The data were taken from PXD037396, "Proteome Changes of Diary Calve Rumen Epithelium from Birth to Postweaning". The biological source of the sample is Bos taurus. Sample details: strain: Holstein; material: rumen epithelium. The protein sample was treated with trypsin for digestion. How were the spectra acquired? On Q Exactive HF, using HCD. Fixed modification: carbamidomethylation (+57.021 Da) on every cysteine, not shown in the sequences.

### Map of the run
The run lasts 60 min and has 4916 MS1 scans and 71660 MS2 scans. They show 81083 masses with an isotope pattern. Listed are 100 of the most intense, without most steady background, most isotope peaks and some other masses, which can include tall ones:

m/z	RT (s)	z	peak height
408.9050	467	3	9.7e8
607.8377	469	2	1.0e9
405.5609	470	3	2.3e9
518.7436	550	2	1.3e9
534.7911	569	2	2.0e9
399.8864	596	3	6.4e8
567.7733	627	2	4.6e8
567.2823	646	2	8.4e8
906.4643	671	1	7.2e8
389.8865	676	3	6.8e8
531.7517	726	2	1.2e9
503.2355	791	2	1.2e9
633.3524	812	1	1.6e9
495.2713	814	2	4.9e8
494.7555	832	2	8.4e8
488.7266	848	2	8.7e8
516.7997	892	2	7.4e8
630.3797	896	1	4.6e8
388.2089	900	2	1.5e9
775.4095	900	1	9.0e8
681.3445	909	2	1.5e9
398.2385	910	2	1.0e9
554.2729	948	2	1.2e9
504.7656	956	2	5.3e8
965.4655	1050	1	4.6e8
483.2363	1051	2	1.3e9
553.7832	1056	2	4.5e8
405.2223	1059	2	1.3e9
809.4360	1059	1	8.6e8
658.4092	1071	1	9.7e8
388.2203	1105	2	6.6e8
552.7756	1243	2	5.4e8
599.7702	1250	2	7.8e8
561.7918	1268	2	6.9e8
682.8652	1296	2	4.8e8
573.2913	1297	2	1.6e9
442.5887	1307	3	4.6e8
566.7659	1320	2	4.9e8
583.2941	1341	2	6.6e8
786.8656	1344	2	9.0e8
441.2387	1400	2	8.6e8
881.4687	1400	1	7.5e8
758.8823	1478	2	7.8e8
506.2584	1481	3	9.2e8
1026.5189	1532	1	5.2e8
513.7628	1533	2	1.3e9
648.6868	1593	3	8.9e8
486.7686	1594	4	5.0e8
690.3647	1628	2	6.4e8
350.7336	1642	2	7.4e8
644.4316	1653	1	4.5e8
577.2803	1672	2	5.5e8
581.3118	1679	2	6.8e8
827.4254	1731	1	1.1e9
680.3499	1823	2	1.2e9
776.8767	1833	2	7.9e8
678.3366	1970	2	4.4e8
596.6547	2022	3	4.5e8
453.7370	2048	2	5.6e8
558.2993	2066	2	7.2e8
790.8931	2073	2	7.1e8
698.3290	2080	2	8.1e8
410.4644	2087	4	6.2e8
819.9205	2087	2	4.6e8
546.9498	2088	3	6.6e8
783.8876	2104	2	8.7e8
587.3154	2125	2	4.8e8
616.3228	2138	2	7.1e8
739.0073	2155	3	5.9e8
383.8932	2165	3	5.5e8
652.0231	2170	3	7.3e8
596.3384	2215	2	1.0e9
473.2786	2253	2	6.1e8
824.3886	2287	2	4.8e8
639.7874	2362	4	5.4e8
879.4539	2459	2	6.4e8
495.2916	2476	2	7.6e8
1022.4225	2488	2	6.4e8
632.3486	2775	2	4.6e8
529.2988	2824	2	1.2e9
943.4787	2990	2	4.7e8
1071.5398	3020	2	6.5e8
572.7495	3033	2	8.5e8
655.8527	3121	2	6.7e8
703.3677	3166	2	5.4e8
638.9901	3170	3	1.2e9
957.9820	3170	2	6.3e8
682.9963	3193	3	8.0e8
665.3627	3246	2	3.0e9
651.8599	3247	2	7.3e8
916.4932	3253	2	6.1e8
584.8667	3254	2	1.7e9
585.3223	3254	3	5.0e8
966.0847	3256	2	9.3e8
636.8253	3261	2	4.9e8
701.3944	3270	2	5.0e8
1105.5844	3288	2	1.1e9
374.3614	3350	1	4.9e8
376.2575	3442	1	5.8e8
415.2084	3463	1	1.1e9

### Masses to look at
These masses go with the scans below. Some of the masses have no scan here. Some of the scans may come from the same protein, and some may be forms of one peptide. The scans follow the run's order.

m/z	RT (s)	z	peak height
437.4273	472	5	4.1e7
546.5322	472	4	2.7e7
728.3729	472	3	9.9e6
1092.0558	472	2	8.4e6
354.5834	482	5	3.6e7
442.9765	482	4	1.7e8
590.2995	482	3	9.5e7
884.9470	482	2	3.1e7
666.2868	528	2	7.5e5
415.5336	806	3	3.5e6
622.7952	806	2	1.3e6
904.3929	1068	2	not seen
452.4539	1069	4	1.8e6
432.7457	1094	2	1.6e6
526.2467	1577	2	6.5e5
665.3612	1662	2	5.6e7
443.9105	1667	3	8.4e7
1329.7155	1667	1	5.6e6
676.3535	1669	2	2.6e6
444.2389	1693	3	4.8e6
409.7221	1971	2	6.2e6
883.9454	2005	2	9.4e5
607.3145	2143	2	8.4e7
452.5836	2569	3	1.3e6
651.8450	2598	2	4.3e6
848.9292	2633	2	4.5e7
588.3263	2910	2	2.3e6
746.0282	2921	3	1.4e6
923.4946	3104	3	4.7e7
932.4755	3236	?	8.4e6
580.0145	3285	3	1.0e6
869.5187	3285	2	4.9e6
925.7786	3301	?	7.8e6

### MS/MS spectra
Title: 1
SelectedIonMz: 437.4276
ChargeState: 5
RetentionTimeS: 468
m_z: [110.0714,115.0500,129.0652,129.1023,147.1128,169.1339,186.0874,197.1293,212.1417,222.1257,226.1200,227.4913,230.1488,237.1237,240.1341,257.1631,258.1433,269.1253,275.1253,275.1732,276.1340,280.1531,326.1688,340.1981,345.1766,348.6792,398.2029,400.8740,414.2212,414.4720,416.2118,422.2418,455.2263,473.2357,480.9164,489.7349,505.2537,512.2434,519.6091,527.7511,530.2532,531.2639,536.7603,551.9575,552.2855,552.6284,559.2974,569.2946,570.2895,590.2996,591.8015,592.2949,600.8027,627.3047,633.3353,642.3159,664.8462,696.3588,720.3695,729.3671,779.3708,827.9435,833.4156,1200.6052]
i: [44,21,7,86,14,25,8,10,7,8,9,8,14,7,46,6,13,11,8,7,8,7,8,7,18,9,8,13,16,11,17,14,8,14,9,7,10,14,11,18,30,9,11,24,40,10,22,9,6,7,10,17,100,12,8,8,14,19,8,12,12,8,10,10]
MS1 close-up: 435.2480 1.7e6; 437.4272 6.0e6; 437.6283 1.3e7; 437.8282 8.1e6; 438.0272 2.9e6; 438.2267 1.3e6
Peak labels: 147.1128 is y1 | 275.1732 is y2 | 422.2418 is y3 | 559.2974 is y4 | 280.1531 is y4 2+ | 696.3588 is y5 | 348.6792 is y5 2+ | 833.4156 is y6 | 552.2855 is y9 2+ | 1200.6052 is y10 | 600.8027 is y10 2+ | 400.8740 is y10 3+ | 664.8462 is y11 2+ | 729.3671 is y12 2+ | 519.6091 is y13 3+ | 551.9575 is y14 3+ | 590.2996 is y15 3+ | 115.0500 is b2 | 186.0874 is b3 | 530.2532 is b6 | 627.3047 is b7 | 569.2946 is b12 2+ | 129.1023 is y1-H2O | 258.1433 is y2-NH3 | 592.2949 is y10-NH3 2+ | 720.3695 is y12-H2O 2+ | 269.1253 is b4-H2O | 398.2029 is b5-NH3 | 512.2434 is b6-H2O | 129.0652 is internal GA | 169.1339 is internal PV-CO | 197.1293 is internal PV | 230.1488 is internal TK | 275.1253 is internal HH | 276.1340 is internal FQ | 326.1688 is internal PVE | 345.1766 is internal TKD | 416.2118 is internal ATKD | 505.2537 is internal PGNVH | 110.0714 is imm(H)
Peptide call: GGATKDPVEKPGNVHHHFQK, probability 99%
Source protein: Serpin domain-containing protein (LOC519132, E1B8B5)

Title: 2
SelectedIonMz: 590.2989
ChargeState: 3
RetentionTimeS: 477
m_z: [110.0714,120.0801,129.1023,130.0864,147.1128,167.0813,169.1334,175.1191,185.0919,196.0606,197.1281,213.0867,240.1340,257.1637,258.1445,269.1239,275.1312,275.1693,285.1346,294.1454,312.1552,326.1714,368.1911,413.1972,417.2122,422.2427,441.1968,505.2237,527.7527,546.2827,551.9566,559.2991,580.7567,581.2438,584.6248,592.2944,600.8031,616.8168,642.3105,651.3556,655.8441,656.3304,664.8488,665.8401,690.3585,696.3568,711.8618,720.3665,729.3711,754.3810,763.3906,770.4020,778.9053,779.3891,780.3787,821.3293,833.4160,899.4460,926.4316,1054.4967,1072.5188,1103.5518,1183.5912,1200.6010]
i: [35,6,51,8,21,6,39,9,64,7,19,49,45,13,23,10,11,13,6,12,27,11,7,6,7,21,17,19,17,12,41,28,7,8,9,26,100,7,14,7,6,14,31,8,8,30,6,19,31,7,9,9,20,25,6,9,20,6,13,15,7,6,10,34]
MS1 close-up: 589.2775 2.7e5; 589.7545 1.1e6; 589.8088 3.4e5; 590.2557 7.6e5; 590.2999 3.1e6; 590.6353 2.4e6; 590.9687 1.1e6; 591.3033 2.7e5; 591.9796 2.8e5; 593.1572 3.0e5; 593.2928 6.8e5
Relative to scan 1, this peptide measures about 414.23 Da lighter. Recurring here: scan 1's y4, y5, y6, y10, y10 2+, y11 2+, y12 2+ and y14 3+.
Peak labels: 147.1128 is y1 | 275.1693 is y2 | 422.2427 is y3 | 559.2991 is y4 | 696.3568 is y5 | 833.4160 is y6 | 417.2122 is y6 2+ | 1103.5518 is y9 | 1200.6010 is y10 | 600.8031 is y10 2+ | 664.8488 is y11 2+ | 729.3711 is y12 2+ | 778.9053 is y13 2+ | 551.9566 is y14 3+ | 213.0867 is b2 | 312.1552 is b3 | 441.1968 is b4 | 129.1023 is y1-H2O | 130.0864 is y1-NH3 | 258.1445 is y2-NH3 | 592.2944 is y10-NH3 2+ | 656.3304 is y11-NH3 2+ | 720.3665 is y12-H2O 2+ | 770.4020 is y13-NH3 2+ | 294.1454 is b3-H2O | 185.0919 is a2 | 584.6248 is parent-NH3 3+ | 169.1334 is internal PV-CO | 197.1281 is internal PV | 269.1239 is internal PGN | 285.1346 is internal HF | 326.1714 is internal PVE | 368.1911 is internal PGNV | 642.3105 is internal PGNVHH | 110.0714 is imm(H) | 120.0801 is imm(F)
Peptide call: DPVEKPGNVHHHFQK, probability 99%
Source protein: Serpin domain-containing protein (LOC519132, E1B8B5)

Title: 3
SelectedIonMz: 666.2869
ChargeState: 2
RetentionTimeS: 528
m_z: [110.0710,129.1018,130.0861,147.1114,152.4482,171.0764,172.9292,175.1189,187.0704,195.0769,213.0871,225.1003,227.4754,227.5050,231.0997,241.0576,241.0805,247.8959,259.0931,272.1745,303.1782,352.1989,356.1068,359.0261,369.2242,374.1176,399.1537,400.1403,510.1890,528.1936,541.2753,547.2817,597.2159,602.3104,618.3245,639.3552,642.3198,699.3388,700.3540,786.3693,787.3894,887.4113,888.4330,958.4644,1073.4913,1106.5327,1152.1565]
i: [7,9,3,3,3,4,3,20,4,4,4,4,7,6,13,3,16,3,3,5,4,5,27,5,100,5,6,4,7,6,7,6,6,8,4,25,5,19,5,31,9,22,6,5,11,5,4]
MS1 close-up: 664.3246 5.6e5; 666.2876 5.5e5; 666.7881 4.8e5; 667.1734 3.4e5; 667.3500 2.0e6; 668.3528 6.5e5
Peak labels: 175.1189 is y1 | 272.1745 is y2 | 369.2242 is y3 | 541.2753 is y5 | 642.3198 is y6 | 699.3388 is y7 | 786.3693 is y8 | 887.4113 is y9 | 958.4644 is y10 | 1073.4913 is y11 | 259.0931 is b2 | 374.1176 is b3 | 352.1989 is y3-NH3 | 241.0805 is b2-H2O | 356.1068 is b3-H2O | 528.1936 is b5-H2O | 231.0997 is a2 | 187.0704 is internal DA | 213.0871 is internal DP
Peptide call: EEDATSGTGDPPR, probability 99%
Source protein: Ubiquitin carboxyl-terminal hydrolase (USP5, F1N3P2)

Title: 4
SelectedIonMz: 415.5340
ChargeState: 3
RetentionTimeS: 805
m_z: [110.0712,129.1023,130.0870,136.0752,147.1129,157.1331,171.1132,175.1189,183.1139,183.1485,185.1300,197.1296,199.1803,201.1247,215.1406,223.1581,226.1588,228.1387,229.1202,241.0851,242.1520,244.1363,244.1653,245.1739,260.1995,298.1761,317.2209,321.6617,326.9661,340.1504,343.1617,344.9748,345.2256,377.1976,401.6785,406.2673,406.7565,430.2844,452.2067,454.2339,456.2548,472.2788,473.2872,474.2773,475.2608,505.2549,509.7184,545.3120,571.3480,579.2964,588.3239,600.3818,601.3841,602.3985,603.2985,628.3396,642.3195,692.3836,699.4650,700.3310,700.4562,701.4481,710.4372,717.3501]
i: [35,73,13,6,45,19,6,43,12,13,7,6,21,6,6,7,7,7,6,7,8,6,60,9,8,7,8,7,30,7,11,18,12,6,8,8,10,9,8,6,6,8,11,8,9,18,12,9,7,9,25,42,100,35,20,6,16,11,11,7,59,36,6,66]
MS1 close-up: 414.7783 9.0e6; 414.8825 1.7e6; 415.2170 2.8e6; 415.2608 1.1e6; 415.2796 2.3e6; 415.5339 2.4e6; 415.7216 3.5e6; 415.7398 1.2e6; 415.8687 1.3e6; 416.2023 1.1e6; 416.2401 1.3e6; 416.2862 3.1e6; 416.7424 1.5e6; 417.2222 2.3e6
Peak labels: 175.1189 is y1 | 377.1976 is y3 | 505.2549 is y4 | 642.3195 is y5 | 321.6617 is y5 2+ | 401.6785 is y6 2+ | 452.2067 is y7 2+ | 509.7184 is y8 2+ | 199.1803 is a2 | 110.0712 is imm(H)
Peptide call: LLDTCHQAMR, probability 99%
Source protein: 1-acyl-sn-glycerol-3-phosphate acyltransferase (AGPAT2, A0AAA9SAV7)

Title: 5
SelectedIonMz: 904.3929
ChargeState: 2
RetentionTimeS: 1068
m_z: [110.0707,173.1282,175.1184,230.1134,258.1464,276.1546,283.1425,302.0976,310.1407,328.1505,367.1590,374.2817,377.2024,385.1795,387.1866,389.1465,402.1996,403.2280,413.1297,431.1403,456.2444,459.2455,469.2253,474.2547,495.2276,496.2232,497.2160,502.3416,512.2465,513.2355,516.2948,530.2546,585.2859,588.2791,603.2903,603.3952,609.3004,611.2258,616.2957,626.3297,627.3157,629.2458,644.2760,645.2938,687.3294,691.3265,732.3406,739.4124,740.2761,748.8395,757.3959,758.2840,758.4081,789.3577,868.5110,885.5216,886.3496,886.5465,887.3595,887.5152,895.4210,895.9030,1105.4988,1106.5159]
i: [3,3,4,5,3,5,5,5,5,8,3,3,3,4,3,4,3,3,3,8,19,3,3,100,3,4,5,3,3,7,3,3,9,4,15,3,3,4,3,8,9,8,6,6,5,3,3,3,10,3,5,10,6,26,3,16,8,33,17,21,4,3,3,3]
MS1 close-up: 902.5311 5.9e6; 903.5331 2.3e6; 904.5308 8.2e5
Peak labels: 175.1184 is y1 | 459.2455 is y3 | 588.2791 is y4 | 758.4081 is y6 | 691.3265 is y13 2+ | 748.8395 is y14 2+ | 1106.5159 is y9-NH3 | 283.1425 is a2 | 110.0707 is imm(H)
Peptide call: YFDGSGGNNHAVEHFR isolated at M+1, probability 65% or other, probability 35%
Source protein: Ubiquitin carboxyl-terminal hydrolase (USP5, F1N3P2), if the peptide is right

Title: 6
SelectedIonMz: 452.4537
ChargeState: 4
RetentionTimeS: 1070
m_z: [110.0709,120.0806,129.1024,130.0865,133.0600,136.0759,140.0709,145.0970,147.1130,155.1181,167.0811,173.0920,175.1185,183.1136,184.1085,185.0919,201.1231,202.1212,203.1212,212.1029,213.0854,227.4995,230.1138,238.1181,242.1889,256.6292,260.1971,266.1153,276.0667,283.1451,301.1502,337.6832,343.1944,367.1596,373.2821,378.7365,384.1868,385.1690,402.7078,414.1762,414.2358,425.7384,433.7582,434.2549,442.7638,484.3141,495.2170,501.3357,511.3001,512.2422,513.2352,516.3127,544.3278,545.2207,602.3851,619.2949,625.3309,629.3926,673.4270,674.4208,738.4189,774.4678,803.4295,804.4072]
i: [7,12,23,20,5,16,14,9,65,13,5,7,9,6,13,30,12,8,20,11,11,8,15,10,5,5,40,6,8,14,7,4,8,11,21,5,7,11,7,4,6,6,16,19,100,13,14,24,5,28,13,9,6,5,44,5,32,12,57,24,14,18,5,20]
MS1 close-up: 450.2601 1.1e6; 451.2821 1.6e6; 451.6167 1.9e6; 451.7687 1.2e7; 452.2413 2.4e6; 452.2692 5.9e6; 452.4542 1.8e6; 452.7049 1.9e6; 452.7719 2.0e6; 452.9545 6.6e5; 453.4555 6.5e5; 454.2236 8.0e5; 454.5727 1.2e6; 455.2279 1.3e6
Peak labels: 175.1185 is y1 | 619.2949 is y11 2+ | 283.1451 is a2 | 110.0709 is imm(H) | 120.0806 is imm(F) | 136.0759 is imm(Y)
Peptide call: YFDGSGGNNHAVEHFR, probability 55% or AQTLQDNSTM[Oxidation]GYMMAK isolated at M+1, probability 5% or other, probability 40%
The evidence is split between these peptides.
Source protein: Ubiquitin carboxyl-terminal hydrolase (USP5, F1N3P2), if the peptide is right
Further peaks fit a co-eluting peptide: QTATQLLK, 2+, precursor 451.77. Ions: 147.1130 is y1 | 230.1138 is b2 | 260.1971 is y2 | 301.1502 is b3 | 373.2821 is y3 | 501.3357 is y4 | 602.3851 is y5 | 673.4270 is y6 | 774.4678 is y7

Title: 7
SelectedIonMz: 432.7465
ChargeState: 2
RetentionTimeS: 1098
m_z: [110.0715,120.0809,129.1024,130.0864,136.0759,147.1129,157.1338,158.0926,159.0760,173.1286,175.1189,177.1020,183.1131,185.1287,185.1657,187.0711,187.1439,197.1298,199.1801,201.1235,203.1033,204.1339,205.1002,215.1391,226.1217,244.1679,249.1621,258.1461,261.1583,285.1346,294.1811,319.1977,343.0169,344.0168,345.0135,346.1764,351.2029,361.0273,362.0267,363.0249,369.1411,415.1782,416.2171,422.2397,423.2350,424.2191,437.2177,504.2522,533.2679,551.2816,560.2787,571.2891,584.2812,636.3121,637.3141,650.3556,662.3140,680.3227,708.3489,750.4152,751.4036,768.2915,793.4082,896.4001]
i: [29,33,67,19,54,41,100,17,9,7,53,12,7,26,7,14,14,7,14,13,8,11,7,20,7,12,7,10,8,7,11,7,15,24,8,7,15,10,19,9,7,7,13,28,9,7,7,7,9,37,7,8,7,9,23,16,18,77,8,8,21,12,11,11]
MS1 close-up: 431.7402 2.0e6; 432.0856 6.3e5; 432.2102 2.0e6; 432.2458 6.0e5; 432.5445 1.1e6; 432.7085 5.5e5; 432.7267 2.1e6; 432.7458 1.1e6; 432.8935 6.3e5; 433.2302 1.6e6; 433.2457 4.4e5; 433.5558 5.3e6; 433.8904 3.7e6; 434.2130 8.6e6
Peak labels: 147.1129 is y1 | 319.1977 is y3 | 551.2816 is y5 | 650.3556 is y6 | 751.4036 is y7 | 215.1391 is b2 | 129.1024 is y1-H2O | 130.0864 is y1-NH3 | 201.1235 is y2-NH3 | 197.1298 is b2-H2O | 187.1439 is a2
Peptide call: ITVTMTAK, probability 99%
Source protein: Profilin-1 (PFN1, P02584)

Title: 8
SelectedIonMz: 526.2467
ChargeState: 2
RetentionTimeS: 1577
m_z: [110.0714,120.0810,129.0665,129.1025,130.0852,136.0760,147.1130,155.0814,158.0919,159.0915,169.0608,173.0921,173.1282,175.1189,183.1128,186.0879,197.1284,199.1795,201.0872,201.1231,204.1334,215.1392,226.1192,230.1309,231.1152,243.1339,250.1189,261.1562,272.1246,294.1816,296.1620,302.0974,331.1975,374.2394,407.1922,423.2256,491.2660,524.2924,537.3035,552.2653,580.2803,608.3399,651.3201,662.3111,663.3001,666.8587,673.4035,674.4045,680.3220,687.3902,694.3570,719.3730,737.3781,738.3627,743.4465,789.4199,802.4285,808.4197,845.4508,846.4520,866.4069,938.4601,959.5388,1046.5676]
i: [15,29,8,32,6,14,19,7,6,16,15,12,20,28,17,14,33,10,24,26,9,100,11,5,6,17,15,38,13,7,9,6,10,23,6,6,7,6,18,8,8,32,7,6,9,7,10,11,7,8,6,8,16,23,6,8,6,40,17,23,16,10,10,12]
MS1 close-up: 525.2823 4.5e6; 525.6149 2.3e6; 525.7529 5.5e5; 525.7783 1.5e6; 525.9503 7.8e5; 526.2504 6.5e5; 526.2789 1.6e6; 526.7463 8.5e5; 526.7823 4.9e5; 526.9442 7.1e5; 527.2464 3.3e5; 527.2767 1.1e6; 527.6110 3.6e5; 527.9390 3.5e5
Peak labels: 147.1130 is y1 | 294.1816 is y2 | 423.2256 is y3 | 552.2653 is y4 | 680.3220 is y5 | 866.4069 is y6 | 186.0879 is b2 | 129.1025 is y1-H2O | 130.0852 is y1-NH3 | 662.3111 is y5-H2O | 663.3001 is y5-NH3 | 169.0608 is b2-NH3 | 158.0919 is a2 | 120.0810 is imm(F) | 159.0915 is imm(W)
Peptide call: GQWQEEFK, probability 99%
Source protein: Serpin domain-containing protein (LOC519132, E1B8B5)

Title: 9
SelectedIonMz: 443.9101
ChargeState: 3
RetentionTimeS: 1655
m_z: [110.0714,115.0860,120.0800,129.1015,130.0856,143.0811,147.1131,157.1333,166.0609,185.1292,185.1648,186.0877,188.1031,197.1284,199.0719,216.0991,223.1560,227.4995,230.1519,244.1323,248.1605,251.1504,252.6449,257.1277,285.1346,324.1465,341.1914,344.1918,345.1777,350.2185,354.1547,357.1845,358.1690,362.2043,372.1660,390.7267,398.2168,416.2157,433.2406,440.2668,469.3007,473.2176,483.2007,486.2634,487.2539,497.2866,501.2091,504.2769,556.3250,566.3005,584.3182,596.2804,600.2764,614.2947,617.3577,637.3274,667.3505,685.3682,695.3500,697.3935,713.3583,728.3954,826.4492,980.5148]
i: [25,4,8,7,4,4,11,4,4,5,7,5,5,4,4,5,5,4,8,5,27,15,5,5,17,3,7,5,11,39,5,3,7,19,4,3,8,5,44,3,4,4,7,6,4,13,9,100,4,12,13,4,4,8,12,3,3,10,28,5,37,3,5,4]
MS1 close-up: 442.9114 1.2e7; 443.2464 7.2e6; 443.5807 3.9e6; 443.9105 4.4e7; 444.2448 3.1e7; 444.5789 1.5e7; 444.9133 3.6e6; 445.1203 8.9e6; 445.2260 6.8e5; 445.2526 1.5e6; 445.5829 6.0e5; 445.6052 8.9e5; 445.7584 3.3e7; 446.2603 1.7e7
Peak labels: 147.1131 is y1 | 248.1605 is y2 | 362.2043 is y3 | 433.2406 is y4 | 504.2769 is y5 | 252.6449 is y5 2+ | 617.3577 is y6 | 980.5148 is y9 | 350.2185 is b3 | 497.2866 is b4 | 584.3182 is b5 | 713.3583 is b6 | 357.1845 is b6 2+ | 826.4492 is b7 | 129.1015 is y1-H2O | 130.0856 is y1-NH3 | 230.1519 is y2-H2O | 344.1918 is y3-H2O | 345.1777 is y3-NH3 | 416.2157 is y4-NH3 | 486.2634 is y5-H2O | 487.2539 is y5-NH3 | 244.1323 is y5-NH3 2+ | 728.3954 is y7-H2O | 695.3500 is b6-H2O | 185.1648 is a2 | 556.3250 is a5 | 685.3682 is a6 | 115.0860 is internal AA-CO | 143.0811 is internal AA | 157.1333 is internal IA-CO | 185.1292 is internal IA | 186.0877 is internal AN | 188.1031 is internal NT-CO | 216.0991 is internal NT | 223.1560 is internal LH-CO | 251.1504 is internal LH | 285.1346 is internal HF | 354.1547 is internal HFS-H2O | 372.1660 is internal HFS | 398.2168 is internal LHF | 501.2091 is internal HFSE | 110.0714 is imm(H) | 120.0800 is imm(F)
Peptide call: VLHFSEIAANTK, probability 99%
Source protein: Serpin domain-containing protein (LOC519132, E1B8B5)

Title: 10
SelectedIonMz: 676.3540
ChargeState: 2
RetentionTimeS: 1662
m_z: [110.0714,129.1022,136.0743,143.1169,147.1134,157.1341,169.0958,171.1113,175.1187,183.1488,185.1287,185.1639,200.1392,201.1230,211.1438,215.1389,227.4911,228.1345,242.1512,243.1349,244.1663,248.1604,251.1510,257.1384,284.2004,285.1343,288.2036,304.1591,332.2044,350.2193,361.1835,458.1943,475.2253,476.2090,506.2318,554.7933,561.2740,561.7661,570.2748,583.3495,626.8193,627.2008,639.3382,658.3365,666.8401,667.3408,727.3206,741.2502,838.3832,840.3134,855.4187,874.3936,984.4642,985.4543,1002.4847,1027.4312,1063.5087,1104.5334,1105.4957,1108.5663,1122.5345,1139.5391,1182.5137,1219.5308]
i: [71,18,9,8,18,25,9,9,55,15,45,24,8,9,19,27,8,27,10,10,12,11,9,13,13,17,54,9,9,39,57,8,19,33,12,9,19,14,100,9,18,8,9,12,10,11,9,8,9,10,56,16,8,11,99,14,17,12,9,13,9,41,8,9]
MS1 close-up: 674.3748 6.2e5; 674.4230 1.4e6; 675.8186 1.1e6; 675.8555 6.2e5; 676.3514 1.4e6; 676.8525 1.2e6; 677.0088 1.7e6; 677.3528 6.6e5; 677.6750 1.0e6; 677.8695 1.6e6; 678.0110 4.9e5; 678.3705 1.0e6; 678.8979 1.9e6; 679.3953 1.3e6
Compared with scan 9, this peptide measures about 21.98 Da heavier. The peaks in common include that scan's b3, y1 and y2. Moved by the same mass: that scan's y9 to 1002.4847.
Peak labels: 147.1134 is y1 | 248.1604 is y2 | 855.4187 is y8 | 1002.4847 is y9 | 1139.5391 is y10 | 570.2748 is y10 2+ | 626.8193 is y11 2+ | 350.2193 is b3 | 1104.5334 is b10 | 129.1022 is y1-H2O | 838.3832 is y8-NH3 | 984.4642 is y9-H2O | 985.4543 is y9-NH3 | 561.2740 is y10-H2O 2+ | 561.7661 is y10-NH3 2+ | 332.2044 is b3-H2O | 185.1639 is a2 | 667.3408 is parent-H2O 2+ | 157.1341 is internal IA-CO | 185.1287 is internal IA | 251.1510 is internal LH | 257.1384 is internal HF-CO | 285.1343 is internal HF | 110.0714 is imm(H)
Peptide call: VLHFSEIAANTK with a sodium ion in place of a proton (+21.982 Da) (unlocalised), probability 90%
Source protein: Serpin domain-containing protein (LOC519132, E1B8B5)

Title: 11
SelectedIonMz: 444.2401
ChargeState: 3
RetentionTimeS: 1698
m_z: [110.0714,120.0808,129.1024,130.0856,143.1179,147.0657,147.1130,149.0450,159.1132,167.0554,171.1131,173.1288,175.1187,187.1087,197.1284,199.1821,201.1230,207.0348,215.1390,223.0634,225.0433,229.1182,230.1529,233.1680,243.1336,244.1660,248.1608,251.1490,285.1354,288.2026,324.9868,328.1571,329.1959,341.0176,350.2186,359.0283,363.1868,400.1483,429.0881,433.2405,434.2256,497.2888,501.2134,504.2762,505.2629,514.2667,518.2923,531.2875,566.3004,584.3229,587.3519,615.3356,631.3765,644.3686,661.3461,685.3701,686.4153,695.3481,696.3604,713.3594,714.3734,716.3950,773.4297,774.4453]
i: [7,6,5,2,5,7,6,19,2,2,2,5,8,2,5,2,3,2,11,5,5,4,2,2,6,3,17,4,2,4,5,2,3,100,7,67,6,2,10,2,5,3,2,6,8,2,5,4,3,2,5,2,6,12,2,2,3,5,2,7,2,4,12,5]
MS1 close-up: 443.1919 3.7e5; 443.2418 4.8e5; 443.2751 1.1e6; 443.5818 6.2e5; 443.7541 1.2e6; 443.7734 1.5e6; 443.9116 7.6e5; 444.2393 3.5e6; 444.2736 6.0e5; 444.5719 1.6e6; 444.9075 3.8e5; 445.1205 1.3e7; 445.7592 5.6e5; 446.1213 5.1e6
Compared with scan 9, the neutral mass is about 0.99 Da heavier. The peaks in common include that scan's b3, b4, b5, b6, y1 and y2. Moved by the same mass: scan 9's y3 to 363.1868, y4 to 434.2256, y5 to 505.2629.
Peak labels: 147.1130 is y1 | 248.1608 is y2 | 363.1868 is y3 | 434.2256 is y4 | 505.2629 is y5 | 350.2186 is b3 | 497.2888 is b4 | 584.3229 is b5 | 713.3594 is b6 | 129.1024 is y1-H2O | 130.0856 is y1-NH3 | 230.1529 is y2-H2O | 695.3481 is b6-H2O | 685.3701 is a6 | 110.0714 is imm(H) | 120.0808 is imm(F)
Peptide call: VLHFSEIAAN[Deamidated]TK, probability 99%
Source protein: Serpin domain-containing protein (LOC519132, E1B8B5)

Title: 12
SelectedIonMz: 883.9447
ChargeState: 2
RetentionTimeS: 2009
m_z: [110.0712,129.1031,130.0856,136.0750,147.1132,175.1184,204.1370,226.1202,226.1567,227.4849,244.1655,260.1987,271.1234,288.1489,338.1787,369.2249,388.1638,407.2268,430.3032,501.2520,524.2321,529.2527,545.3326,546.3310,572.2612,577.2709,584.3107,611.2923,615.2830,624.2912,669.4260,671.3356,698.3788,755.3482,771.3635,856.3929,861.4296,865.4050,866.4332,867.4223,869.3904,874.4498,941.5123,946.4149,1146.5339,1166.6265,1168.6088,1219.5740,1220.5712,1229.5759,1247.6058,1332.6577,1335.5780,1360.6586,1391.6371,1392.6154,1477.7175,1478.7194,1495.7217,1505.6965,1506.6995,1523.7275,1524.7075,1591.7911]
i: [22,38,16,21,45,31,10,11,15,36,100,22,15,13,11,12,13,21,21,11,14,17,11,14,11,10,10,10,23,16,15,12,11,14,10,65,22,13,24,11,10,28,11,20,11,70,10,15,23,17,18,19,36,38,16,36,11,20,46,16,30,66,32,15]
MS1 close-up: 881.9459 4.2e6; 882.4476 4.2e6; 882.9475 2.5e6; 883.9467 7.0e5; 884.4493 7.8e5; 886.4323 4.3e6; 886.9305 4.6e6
Peak labels: 147.1132 is y1 | 244.1655 is y2 | 407.2268 is y3 | 288.1489 is b2 | 611.2923 is b5 | 946.4149 is b8 | 524.2321 is b9 2+ | 1146.5339 is b10 | 624.2912 is b11 2+ | 1360.6586 is b12 | 1523.7275 is b13 | 129.1031 is y1-H2O | 130.0856 is y1-NH3 | 226.1567 is y2-H2O | 271.1234 is b2-NH3 | 1229.5759 is b11-H2O | 615.2830 is b11-H2O 2+ | 1505.6965 is b13-H2O | 1506.6995 is b13-NH3 | 1332.6577 is a12 | 1495.7217 is a13 | 136.0750 is imm(Y)
Peptide call: MRPPEGYDTVTLYPK, probability 99%
Source protein: PDZ and LIM domain protein 3 (PDLIM3, Q3SYZ8)

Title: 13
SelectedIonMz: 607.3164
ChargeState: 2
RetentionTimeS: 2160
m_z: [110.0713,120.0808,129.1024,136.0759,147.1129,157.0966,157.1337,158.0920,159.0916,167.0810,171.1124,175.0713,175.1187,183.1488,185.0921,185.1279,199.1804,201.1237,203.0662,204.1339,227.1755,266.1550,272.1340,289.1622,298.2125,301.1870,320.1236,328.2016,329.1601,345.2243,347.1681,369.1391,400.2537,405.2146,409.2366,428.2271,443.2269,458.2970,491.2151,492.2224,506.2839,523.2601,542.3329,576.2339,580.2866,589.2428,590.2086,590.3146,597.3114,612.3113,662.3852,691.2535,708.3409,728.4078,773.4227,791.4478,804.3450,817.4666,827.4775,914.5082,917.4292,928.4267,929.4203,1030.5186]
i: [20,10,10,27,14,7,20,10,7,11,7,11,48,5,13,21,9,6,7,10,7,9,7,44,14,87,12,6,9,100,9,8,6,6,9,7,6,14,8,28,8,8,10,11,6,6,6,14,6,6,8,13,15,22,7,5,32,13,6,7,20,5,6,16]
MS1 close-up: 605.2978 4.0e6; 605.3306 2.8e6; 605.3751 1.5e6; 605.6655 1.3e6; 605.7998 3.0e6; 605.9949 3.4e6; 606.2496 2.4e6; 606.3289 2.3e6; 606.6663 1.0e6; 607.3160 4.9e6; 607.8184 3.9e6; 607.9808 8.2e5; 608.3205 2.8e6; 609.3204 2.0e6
Peak labels: 147.1129 is y1 | 204.1339 is y2 | 301.1870 is y3 | 400.2537 is y4 | 542.3329 is y6 | 728.4078 is y7 | 827.4775 is y8 | 914.5082 is y9 | 506.2839 is y10 2+ | 203.0662 is b2 | 129.1024 is y1-H2O | 369.1391 is b4-H2O | 175.0713 is a2 | 329.1601 is internal WAA | 428.2271 is internal VWAA | 612.3113 is internal PSVWAA | 159.0916 is imm(W)
Peptide call: DSPSVWAAVPGK, probability 99%
Source protein: Profilin-1 (PFN1, P02584)

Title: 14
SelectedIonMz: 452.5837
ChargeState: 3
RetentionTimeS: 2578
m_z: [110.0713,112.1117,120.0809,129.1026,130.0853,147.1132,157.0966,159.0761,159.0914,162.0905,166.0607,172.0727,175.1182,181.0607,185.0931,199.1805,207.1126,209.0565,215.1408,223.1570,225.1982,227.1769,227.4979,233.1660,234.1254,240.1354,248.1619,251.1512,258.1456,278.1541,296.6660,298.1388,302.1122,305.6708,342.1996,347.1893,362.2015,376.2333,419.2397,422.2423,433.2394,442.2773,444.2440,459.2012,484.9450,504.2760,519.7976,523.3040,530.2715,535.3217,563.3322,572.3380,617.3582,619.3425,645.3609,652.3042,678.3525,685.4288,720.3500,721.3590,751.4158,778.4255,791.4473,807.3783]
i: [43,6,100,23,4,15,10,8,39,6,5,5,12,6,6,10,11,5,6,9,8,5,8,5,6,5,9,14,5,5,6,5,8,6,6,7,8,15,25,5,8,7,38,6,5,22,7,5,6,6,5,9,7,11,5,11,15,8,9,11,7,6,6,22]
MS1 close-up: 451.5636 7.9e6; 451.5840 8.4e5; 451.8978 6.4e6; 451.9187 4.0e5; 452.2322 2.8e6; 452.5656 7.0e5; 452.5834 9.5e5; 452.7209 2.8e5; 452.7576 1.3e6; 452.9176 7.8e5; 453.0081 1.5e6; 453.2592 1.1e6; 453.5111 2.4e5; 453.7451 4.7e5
Against scan 9, this peptide measures about 26.02 Da heavier. The peaks in common include scan 9's y1, y2, y3, y4, y5 and y6. Moved by the same mass: scan 9's b3 to 376.2333, b4 to 523.3040.
Peak labels: 147.1132 is y1 | 248.1619 is y2 | 362.2015 is y3 | 433.2394 is y4 | 504.2760 is y5 | 617.3582 is y6 | 376.2333 is b3 | 523.3040 is b4 | 305.6708 is b5 2+ | 129.1026 is y1-H2O | 130.0853 is y1-NH3 | 296.6660 is b5-H2O 2+ | 721.3590 is b6-H2O | 110.0713 is imm(H) | 120.0809 is imm(F)
Peptide call: [Delta:H(2)C(2)]-VLHFSEIAANTK, probability 85% or other, probability 15%
Source protein: Serpin domain-containing protein (LOC519132, E1B8B5)

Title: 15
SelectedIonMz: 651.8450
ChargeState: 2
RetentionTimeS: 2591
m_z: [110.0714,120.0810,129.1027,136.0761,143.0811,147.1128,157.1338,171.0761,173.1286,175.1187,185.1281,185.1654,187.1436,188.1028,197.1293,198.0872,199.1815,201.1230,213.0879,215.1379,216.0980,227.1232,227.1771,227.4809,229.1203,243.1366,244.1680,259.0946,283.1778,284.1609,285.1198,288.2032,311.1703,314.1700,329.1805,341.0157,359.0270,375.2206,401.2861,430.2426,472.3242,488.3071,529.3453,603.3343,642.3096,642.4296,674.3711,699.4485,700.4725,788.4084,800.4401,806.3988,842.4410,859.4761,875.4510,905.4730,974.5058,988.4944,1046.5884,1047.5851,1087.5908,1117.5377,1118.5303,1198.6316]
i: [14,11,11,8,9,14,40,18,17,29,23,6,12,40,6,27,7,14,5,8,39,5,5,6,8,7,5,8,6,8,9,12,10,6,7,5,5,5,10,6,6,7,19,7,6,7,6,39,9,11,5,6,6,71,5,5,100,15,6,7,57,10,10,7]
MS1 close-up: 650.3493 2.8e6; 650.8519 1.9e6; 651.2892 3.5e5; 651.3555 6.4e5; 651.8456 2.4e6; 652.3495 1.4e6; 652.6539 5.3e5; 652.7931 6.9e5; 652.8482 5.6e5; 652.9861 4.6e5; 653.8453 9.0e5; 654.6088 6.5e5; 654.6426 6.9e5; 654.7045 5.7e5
Peak labels: 175.1187 is y1 | 288.2032 is y2 | 401.2861 is y3 | 529.3453 is y4 | 642.4296 is y5 | 699.4485 is y6 | 859.4761 is y7 | 430.2426 is y7 2+ | 974.5058 is y8 | 1087.5908 is y9 | 216.0980 is b2 | 329.1805 is b3 | 198.0872 is b2-H2O | 311.1703 is b3-H2O | 188.1028 is a2 | 187.1436 is internal TL-CO | 197.1293 is internal TL-H2O | 199.1815 is internal IL-CO | 215.1379 is internal TL | 227.1771 is internal IL
Peptide call: NTLDCGLQILR, probability 99%
Source protein: Tricarboxylate transport protein, mitochondrial (SLC25A1, P79110)

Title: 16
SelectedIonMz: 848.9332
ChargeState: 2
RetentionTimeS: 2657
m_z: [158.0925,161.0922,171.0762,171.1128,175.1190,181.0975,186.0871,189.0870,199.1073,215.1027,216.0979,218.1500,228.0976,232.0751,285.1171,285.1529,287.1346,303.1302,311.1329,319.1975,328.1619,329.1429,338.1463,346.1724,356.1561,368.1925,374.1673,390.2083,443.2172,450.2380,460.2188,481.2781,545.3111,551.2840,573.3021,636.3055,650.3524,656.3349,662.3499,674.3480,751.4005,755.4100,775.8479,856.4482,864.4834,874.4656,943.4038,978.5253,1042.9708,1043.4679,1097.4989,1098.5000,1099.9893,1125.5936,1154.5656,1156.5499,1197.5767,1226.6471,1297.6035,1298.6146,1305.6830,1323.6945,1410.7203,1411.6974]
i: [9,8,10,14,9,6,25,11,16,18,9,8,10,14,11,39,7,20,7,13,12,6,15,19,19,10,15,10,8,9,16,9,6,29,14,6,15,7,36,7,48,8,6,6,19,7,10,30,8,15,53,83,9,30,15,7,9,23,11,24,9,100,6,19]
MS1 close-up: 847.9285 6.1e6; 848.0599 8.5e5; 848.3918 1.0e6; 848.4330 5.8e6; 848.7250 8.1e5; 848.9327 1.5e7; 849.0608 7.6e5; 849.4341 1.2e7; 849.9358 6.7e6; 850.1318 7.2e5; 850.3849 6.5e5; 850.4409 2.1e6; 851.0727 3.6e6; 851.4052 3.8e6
Against scan 7, this peptide measures about 832.37 Da heavier. Shared peaks include scan 7's y3, y5, y6 and y7.
Peak labels: 218.1500 is y2 | 319.1975 is y3 | 450.2380 is y4 | 551.2840 is y5 | 650.3524 is y6 | 751.4005 is y7 | 864.4834 is y8 | 978.5253 is y9 | 1125.5936 is y10 | 1226.6471 is y11 | 1323.6945 is y12 | 662.3499 is y12 2+ | 189.0870 is b2 | 303.1302 is b4 | 374.1673 is b5 | 1305.6830 is y12-H2O | 171.0762 is b2-H2O | 228.0976 is b3-H2O | 285.1171 is b4-H2O | 356.1561 is b5-H2O | 161.0922 is a2 | 346.1724 is a5 | 171.1128 is internal PT-CO | 181.0975 is internal PT-H2O | 186.0871 is internal GGA | 199.1073 is internal PT | 216.0979 is internal TGG | 287.1346 is internal TGGA | 460.2188 is internal PTFN | 573.3021 is internal PTFNI | 674.3480 is internal PTFNIT
Peptide call: STGGAPTFNITVTMTAK, probability 99%
Source protein: Profilin-1 (PFN1, P02584)

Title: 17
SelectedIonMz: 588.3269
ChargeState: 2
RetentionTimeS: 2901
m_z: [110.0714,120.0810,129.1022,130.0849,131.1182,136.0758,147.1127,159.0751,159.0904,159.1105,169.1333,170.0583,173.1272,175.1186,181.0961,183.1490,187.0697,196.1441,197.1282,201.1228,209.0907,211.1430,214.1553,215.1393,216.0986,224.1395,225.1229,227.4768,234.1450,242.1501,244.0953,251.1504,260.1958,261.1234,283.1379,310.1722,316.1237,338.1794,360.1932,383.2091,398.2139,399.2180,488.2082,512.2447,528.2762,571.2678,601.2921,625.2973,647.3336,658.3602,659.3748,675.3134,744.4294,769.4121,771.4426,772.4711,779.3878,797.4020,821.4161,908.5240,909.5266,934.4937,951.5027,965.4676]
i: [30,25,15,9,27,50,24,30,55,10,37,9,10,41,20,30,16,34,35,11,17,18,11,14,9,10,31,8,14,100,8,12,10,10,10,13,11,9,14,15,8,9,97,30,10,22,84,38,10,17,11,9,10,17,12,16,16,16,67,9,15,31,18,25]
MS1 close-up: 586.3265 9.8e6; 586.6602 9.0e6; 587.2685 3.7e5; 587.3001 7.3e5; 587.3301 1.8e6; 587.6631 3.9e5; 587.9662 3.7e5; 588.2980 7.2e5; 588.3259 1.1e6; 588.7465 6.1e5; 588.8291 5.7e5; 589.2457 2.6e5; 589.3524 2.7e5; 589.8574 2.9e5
Peak labels: 147.1127 is y1 | 310.1722 is y2 | 625.2973 is y4 | 821.4161 is y6 | 934.4937 is y7 | 242.1501 is b2 | 129.1022 is y1-H2O | 130.0849 is y1-NH3 | 224.1395 is b2-H2O | 225.1229 is b2-NH3 | 214.1553 is a2 | 383.2091 is internal PVW | 675.3134 is internal PVWEY | 136.0758 is imm(Y) | 159.0904 is imm(W)
Peptide call: LQLPVWEYK, probability 99%
Source protein: ATP-dependent RNA helicase DHX15 (DHX15, A5D7D9)

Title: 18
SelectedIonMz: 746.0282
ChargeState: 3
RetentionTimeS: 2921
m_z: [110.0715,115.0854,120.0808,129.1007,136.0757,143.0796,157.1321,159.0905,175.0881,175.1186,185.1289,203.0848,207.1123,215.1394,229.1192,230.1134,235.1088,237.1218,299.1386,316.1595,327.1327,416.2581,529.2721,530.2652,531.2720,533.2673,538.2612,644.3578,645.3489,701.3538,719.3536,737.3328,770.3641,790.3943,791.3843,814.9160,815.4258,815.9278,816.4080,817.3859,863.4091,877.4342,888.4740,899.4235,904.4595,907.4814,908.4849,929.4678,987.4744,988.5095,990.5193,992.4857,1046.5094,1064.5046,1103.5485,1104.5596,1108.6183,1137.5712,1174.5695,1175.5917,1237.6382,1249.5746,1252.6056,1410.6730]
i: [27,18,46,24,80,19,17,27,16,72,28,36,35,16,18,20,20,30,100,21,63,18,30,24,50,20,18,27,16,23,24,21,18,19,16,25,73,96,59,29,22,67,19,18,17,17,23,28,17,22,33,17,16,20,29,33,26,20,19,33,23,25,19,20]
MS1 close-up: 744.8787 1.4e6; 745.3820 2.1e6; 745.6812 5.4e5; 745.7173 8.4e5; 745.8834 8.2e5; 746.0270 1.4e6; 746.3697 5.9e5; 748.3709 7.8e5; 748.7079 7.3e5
Peak labels: 719.3536 is y6 | 790.3943 is y7 | 877.4342 is y8 | 990.5193 is y9 | 1137.5712 is y10 | 1252.6056 is y11 | 1410.6730 is y13 | 770.3641 is y14 2+ | 863.4091 is y16 2+ | 327.1327 is b2 | 129.1007 is y1-H2O | 316.1595 is y5-NH3 2+ | 701.3538 is y6-H2O | 299.1386 is a2 | 230.1134 is internal SAA | 120.0808 is imm(F) | 136.0757 is imm(Y)
Peptide call: YYLASVESADFISAAEESRK, probability 90%
Source protein: Serpin domain-containing protein (LOC519132, E1B8B5)

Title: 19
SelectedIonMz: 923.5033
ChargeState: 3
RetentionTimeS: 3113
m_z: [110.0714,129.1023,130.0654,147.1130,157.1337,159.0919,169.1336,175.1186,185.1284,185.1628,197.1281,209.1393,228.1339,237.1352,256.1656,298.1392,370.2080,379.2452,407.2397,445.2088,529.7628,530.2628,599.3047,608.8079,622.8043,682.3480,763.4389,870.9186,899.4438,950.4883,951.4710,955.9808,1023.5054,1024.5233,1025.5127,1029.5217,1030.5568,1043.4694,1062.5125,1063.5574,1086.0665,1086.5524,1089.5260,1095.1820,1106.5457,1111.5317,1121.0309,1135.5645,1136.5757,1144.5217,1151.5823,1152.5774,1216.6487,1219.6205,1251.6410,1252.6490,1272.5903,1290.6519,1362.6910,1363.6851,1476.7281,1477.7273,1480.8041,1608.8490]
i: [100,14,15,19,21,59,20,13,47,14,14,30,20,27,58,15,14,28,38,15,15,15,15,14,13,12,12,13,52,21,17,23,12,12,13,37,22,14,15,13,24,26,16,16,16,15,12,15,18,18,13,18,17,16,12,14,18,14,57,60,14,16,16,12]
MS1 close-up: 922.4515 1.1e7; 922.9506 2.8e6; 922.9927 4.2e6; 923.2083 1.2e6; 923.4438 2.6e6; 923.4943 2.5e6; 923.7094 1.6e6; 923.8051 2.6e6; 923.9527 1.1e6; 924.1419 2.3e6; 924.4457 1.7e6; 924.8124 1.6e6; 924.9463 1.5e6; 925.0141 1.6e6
Peak labels: none made
Peptide call: no reliable match
Some peaks fit a peptide that may have been co-isolated: LAALNPESNTAGLDIFAK, 2+, precursor 922.99. Ions: 147.1130 is y1 | 185.1284 is b2 | 256.1656 is b3 | 763.4389 is y7 | 1252.6490 is b13 | 1362.6910 is y13 | 1476.7281 is y14

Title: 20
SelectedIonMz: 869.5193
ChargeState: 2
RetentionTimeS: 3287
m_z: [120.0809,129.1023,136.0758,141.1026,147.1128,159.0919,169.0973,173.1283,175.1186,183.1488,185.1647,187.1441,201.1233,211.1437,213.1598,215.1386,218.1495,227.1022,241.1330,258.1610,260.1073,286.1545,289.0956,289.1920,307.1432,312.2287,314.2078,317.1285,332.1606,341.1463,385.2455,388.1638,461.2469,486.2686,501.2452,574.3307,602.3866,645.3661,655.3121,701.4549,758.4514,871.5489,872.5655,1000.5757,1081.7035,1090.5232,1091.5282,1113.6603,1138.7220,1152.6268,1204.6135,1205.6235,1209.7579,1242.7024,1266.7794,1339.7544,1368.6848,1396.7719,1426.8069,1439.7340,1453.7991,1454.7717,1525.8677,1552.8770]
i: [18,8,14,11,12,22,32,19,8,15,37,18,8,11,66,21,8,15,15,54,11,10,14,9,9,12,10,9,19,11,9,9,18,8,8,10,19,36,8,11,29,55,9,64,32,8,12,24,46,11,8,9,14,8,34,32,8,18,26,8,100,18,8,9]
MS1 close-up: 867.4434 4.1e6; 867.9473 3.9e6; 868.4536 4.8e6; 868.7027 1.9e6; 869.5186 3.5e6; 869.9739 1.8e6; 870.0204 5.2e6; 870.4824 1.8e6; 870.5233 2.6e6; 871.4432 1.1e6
Peak labels: 147.1128 is y1 | 218.1495 is y2 | 602.3866 is y6 | 701.4549 is y7 | 1081.7035 is y11 | 1138.7220 is y12 | 1209.7579 is y13 | 1266.7794 is y14 | 1426.8069 is y15 | 1525.8677 is y16 | 213.1598 is b2 | 312.2287 is b3 | 129.1023 is y1-H2O | 201.1233 is y2-NH3 | 385.2455 is y4-NH3 | 185.1647 is a2 | 289.0956 is internal CGA | 314.2078 is internal SLL | 317.1285 is internal VCG | 388.1638 is internal VCGA
Peptide call: VLVCGAGPIGLVSLLAAK, probability 99%
Source protein: Sorbitol dehydrogenase (SORD, Q58D31)

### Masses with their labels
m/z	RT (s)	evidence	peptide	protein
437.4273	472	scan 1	GGATKDPVEKPGNVHHHFQK	Serpin domain-containing protein (E1B8B5)
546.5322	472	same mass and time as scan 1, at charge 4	GGATKDPVEKPGNVHHHFQK	Serpin domain-containing protein (E1B8B5)
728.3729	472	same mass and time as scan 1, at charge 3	GGATKDPVEKPGNVHHHFQK	Serpin domain-containing protein (E1B8B5)
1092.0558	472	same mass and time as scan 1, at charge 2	GGATKDPVEKPGNVHHHFQK	Serpin domain-containing protein (E1B8B5)
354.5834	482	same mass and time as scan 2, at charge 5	DPVEKPGNVHHHFQK	Serpin domain-containing protein (E1B8B5)
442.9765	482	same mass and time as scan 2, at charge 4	DPVEKPGNVHHHFQK	Serpin domain-containing protein (E1B8B5)
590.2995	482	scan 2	DPVEKPGNVHHHFQK	Serpin domain-containing protein (E1B8B5)
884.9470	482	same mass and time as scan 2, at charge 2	DPVEKPGNVHHHFQK	Serpin domain-containing protein (E1B8B5)
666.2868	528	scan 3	EEDATSGTGDPPR	USP5
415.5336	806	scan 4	LLDTCHQAMR	AGPAT2
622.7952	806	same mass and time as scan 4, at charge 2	LLDTCHQAMR	AGPAT2
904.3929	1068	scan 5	YFDGSGGNNHAVEHFR isolated at M+1 (uncertain)	USP5, if the peptide is right
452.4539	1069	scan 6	YFDGSGGNNHAVEHFR (uncertain)	USP5, if the peptide is right
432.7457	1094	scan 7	ITVTMTAK	PFN1
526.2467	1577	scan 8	GQWQEEFK	Serpin domain-containing protein (E1B8B5)
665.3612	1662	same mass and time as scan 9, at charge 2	VLHFSEIAANTK	Serpin domain-containing protein (E1B8B5)
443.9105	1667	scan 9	VLHFSEIAANTK	Serpin domain-containing protein (E1B8B5)
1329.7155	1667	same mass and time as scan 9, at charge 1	VLHFSEIAANTK	Serpin domain-containing protein (E1B8B5)
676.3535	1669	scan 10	VLHFSEIAANTK with a sodium ion in place of a proton (+21.982 Da); the site is not settled	Serpin domain-containing protein (E1B8B5)
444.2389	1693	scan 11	VLHFSEIAAN[Deamidated]TK	Serpin domain-containing protein (E1B8B5)
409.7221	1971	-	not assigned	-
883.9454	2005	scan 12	MRPPEGYDTVTLYPK	PDLIM3
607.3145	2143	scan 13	DSPSVWAAVPGK	PFN1
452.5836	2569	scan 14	[Delta:H(2)C(2)]-VLHFSEIAANTK	Serpin domain-containing protein (E1B8B5)
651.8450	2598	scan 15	NTLDCGLQILR	SLC25A1
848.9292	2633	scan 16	STGGAPTFNITVTMTAK	PFN1
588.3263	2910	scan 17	LQLPVWEYK	DHX15
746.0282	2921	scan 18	YYLASVESADFISAAEESRK	Serpin domain-containing protein (E1B8B5)
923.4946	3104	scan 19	not assigned	-
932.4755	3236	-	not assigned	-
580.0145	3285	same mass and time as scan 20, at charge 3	VLVCGAGPIGLVSLLAAK	SORD
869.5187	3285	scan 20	VLVCGAGPIGLVSLLAAK	SORD
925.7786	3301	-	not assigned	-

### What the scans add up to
- Scans 1, 2, 8, 9, 10, 11, 14 and 18: 5 peptides of Serpin domain-containing protein (LOC519132, E1B8B5). These scans cover residues 56-87, 126-145 and 183-190 of its 389 residues.
- Scans 7, 13 and 16: 3 peptides of Profilin-1 (PFN1, P02584). These scans cover residues 27-38 and 92-108 of its 140 residues.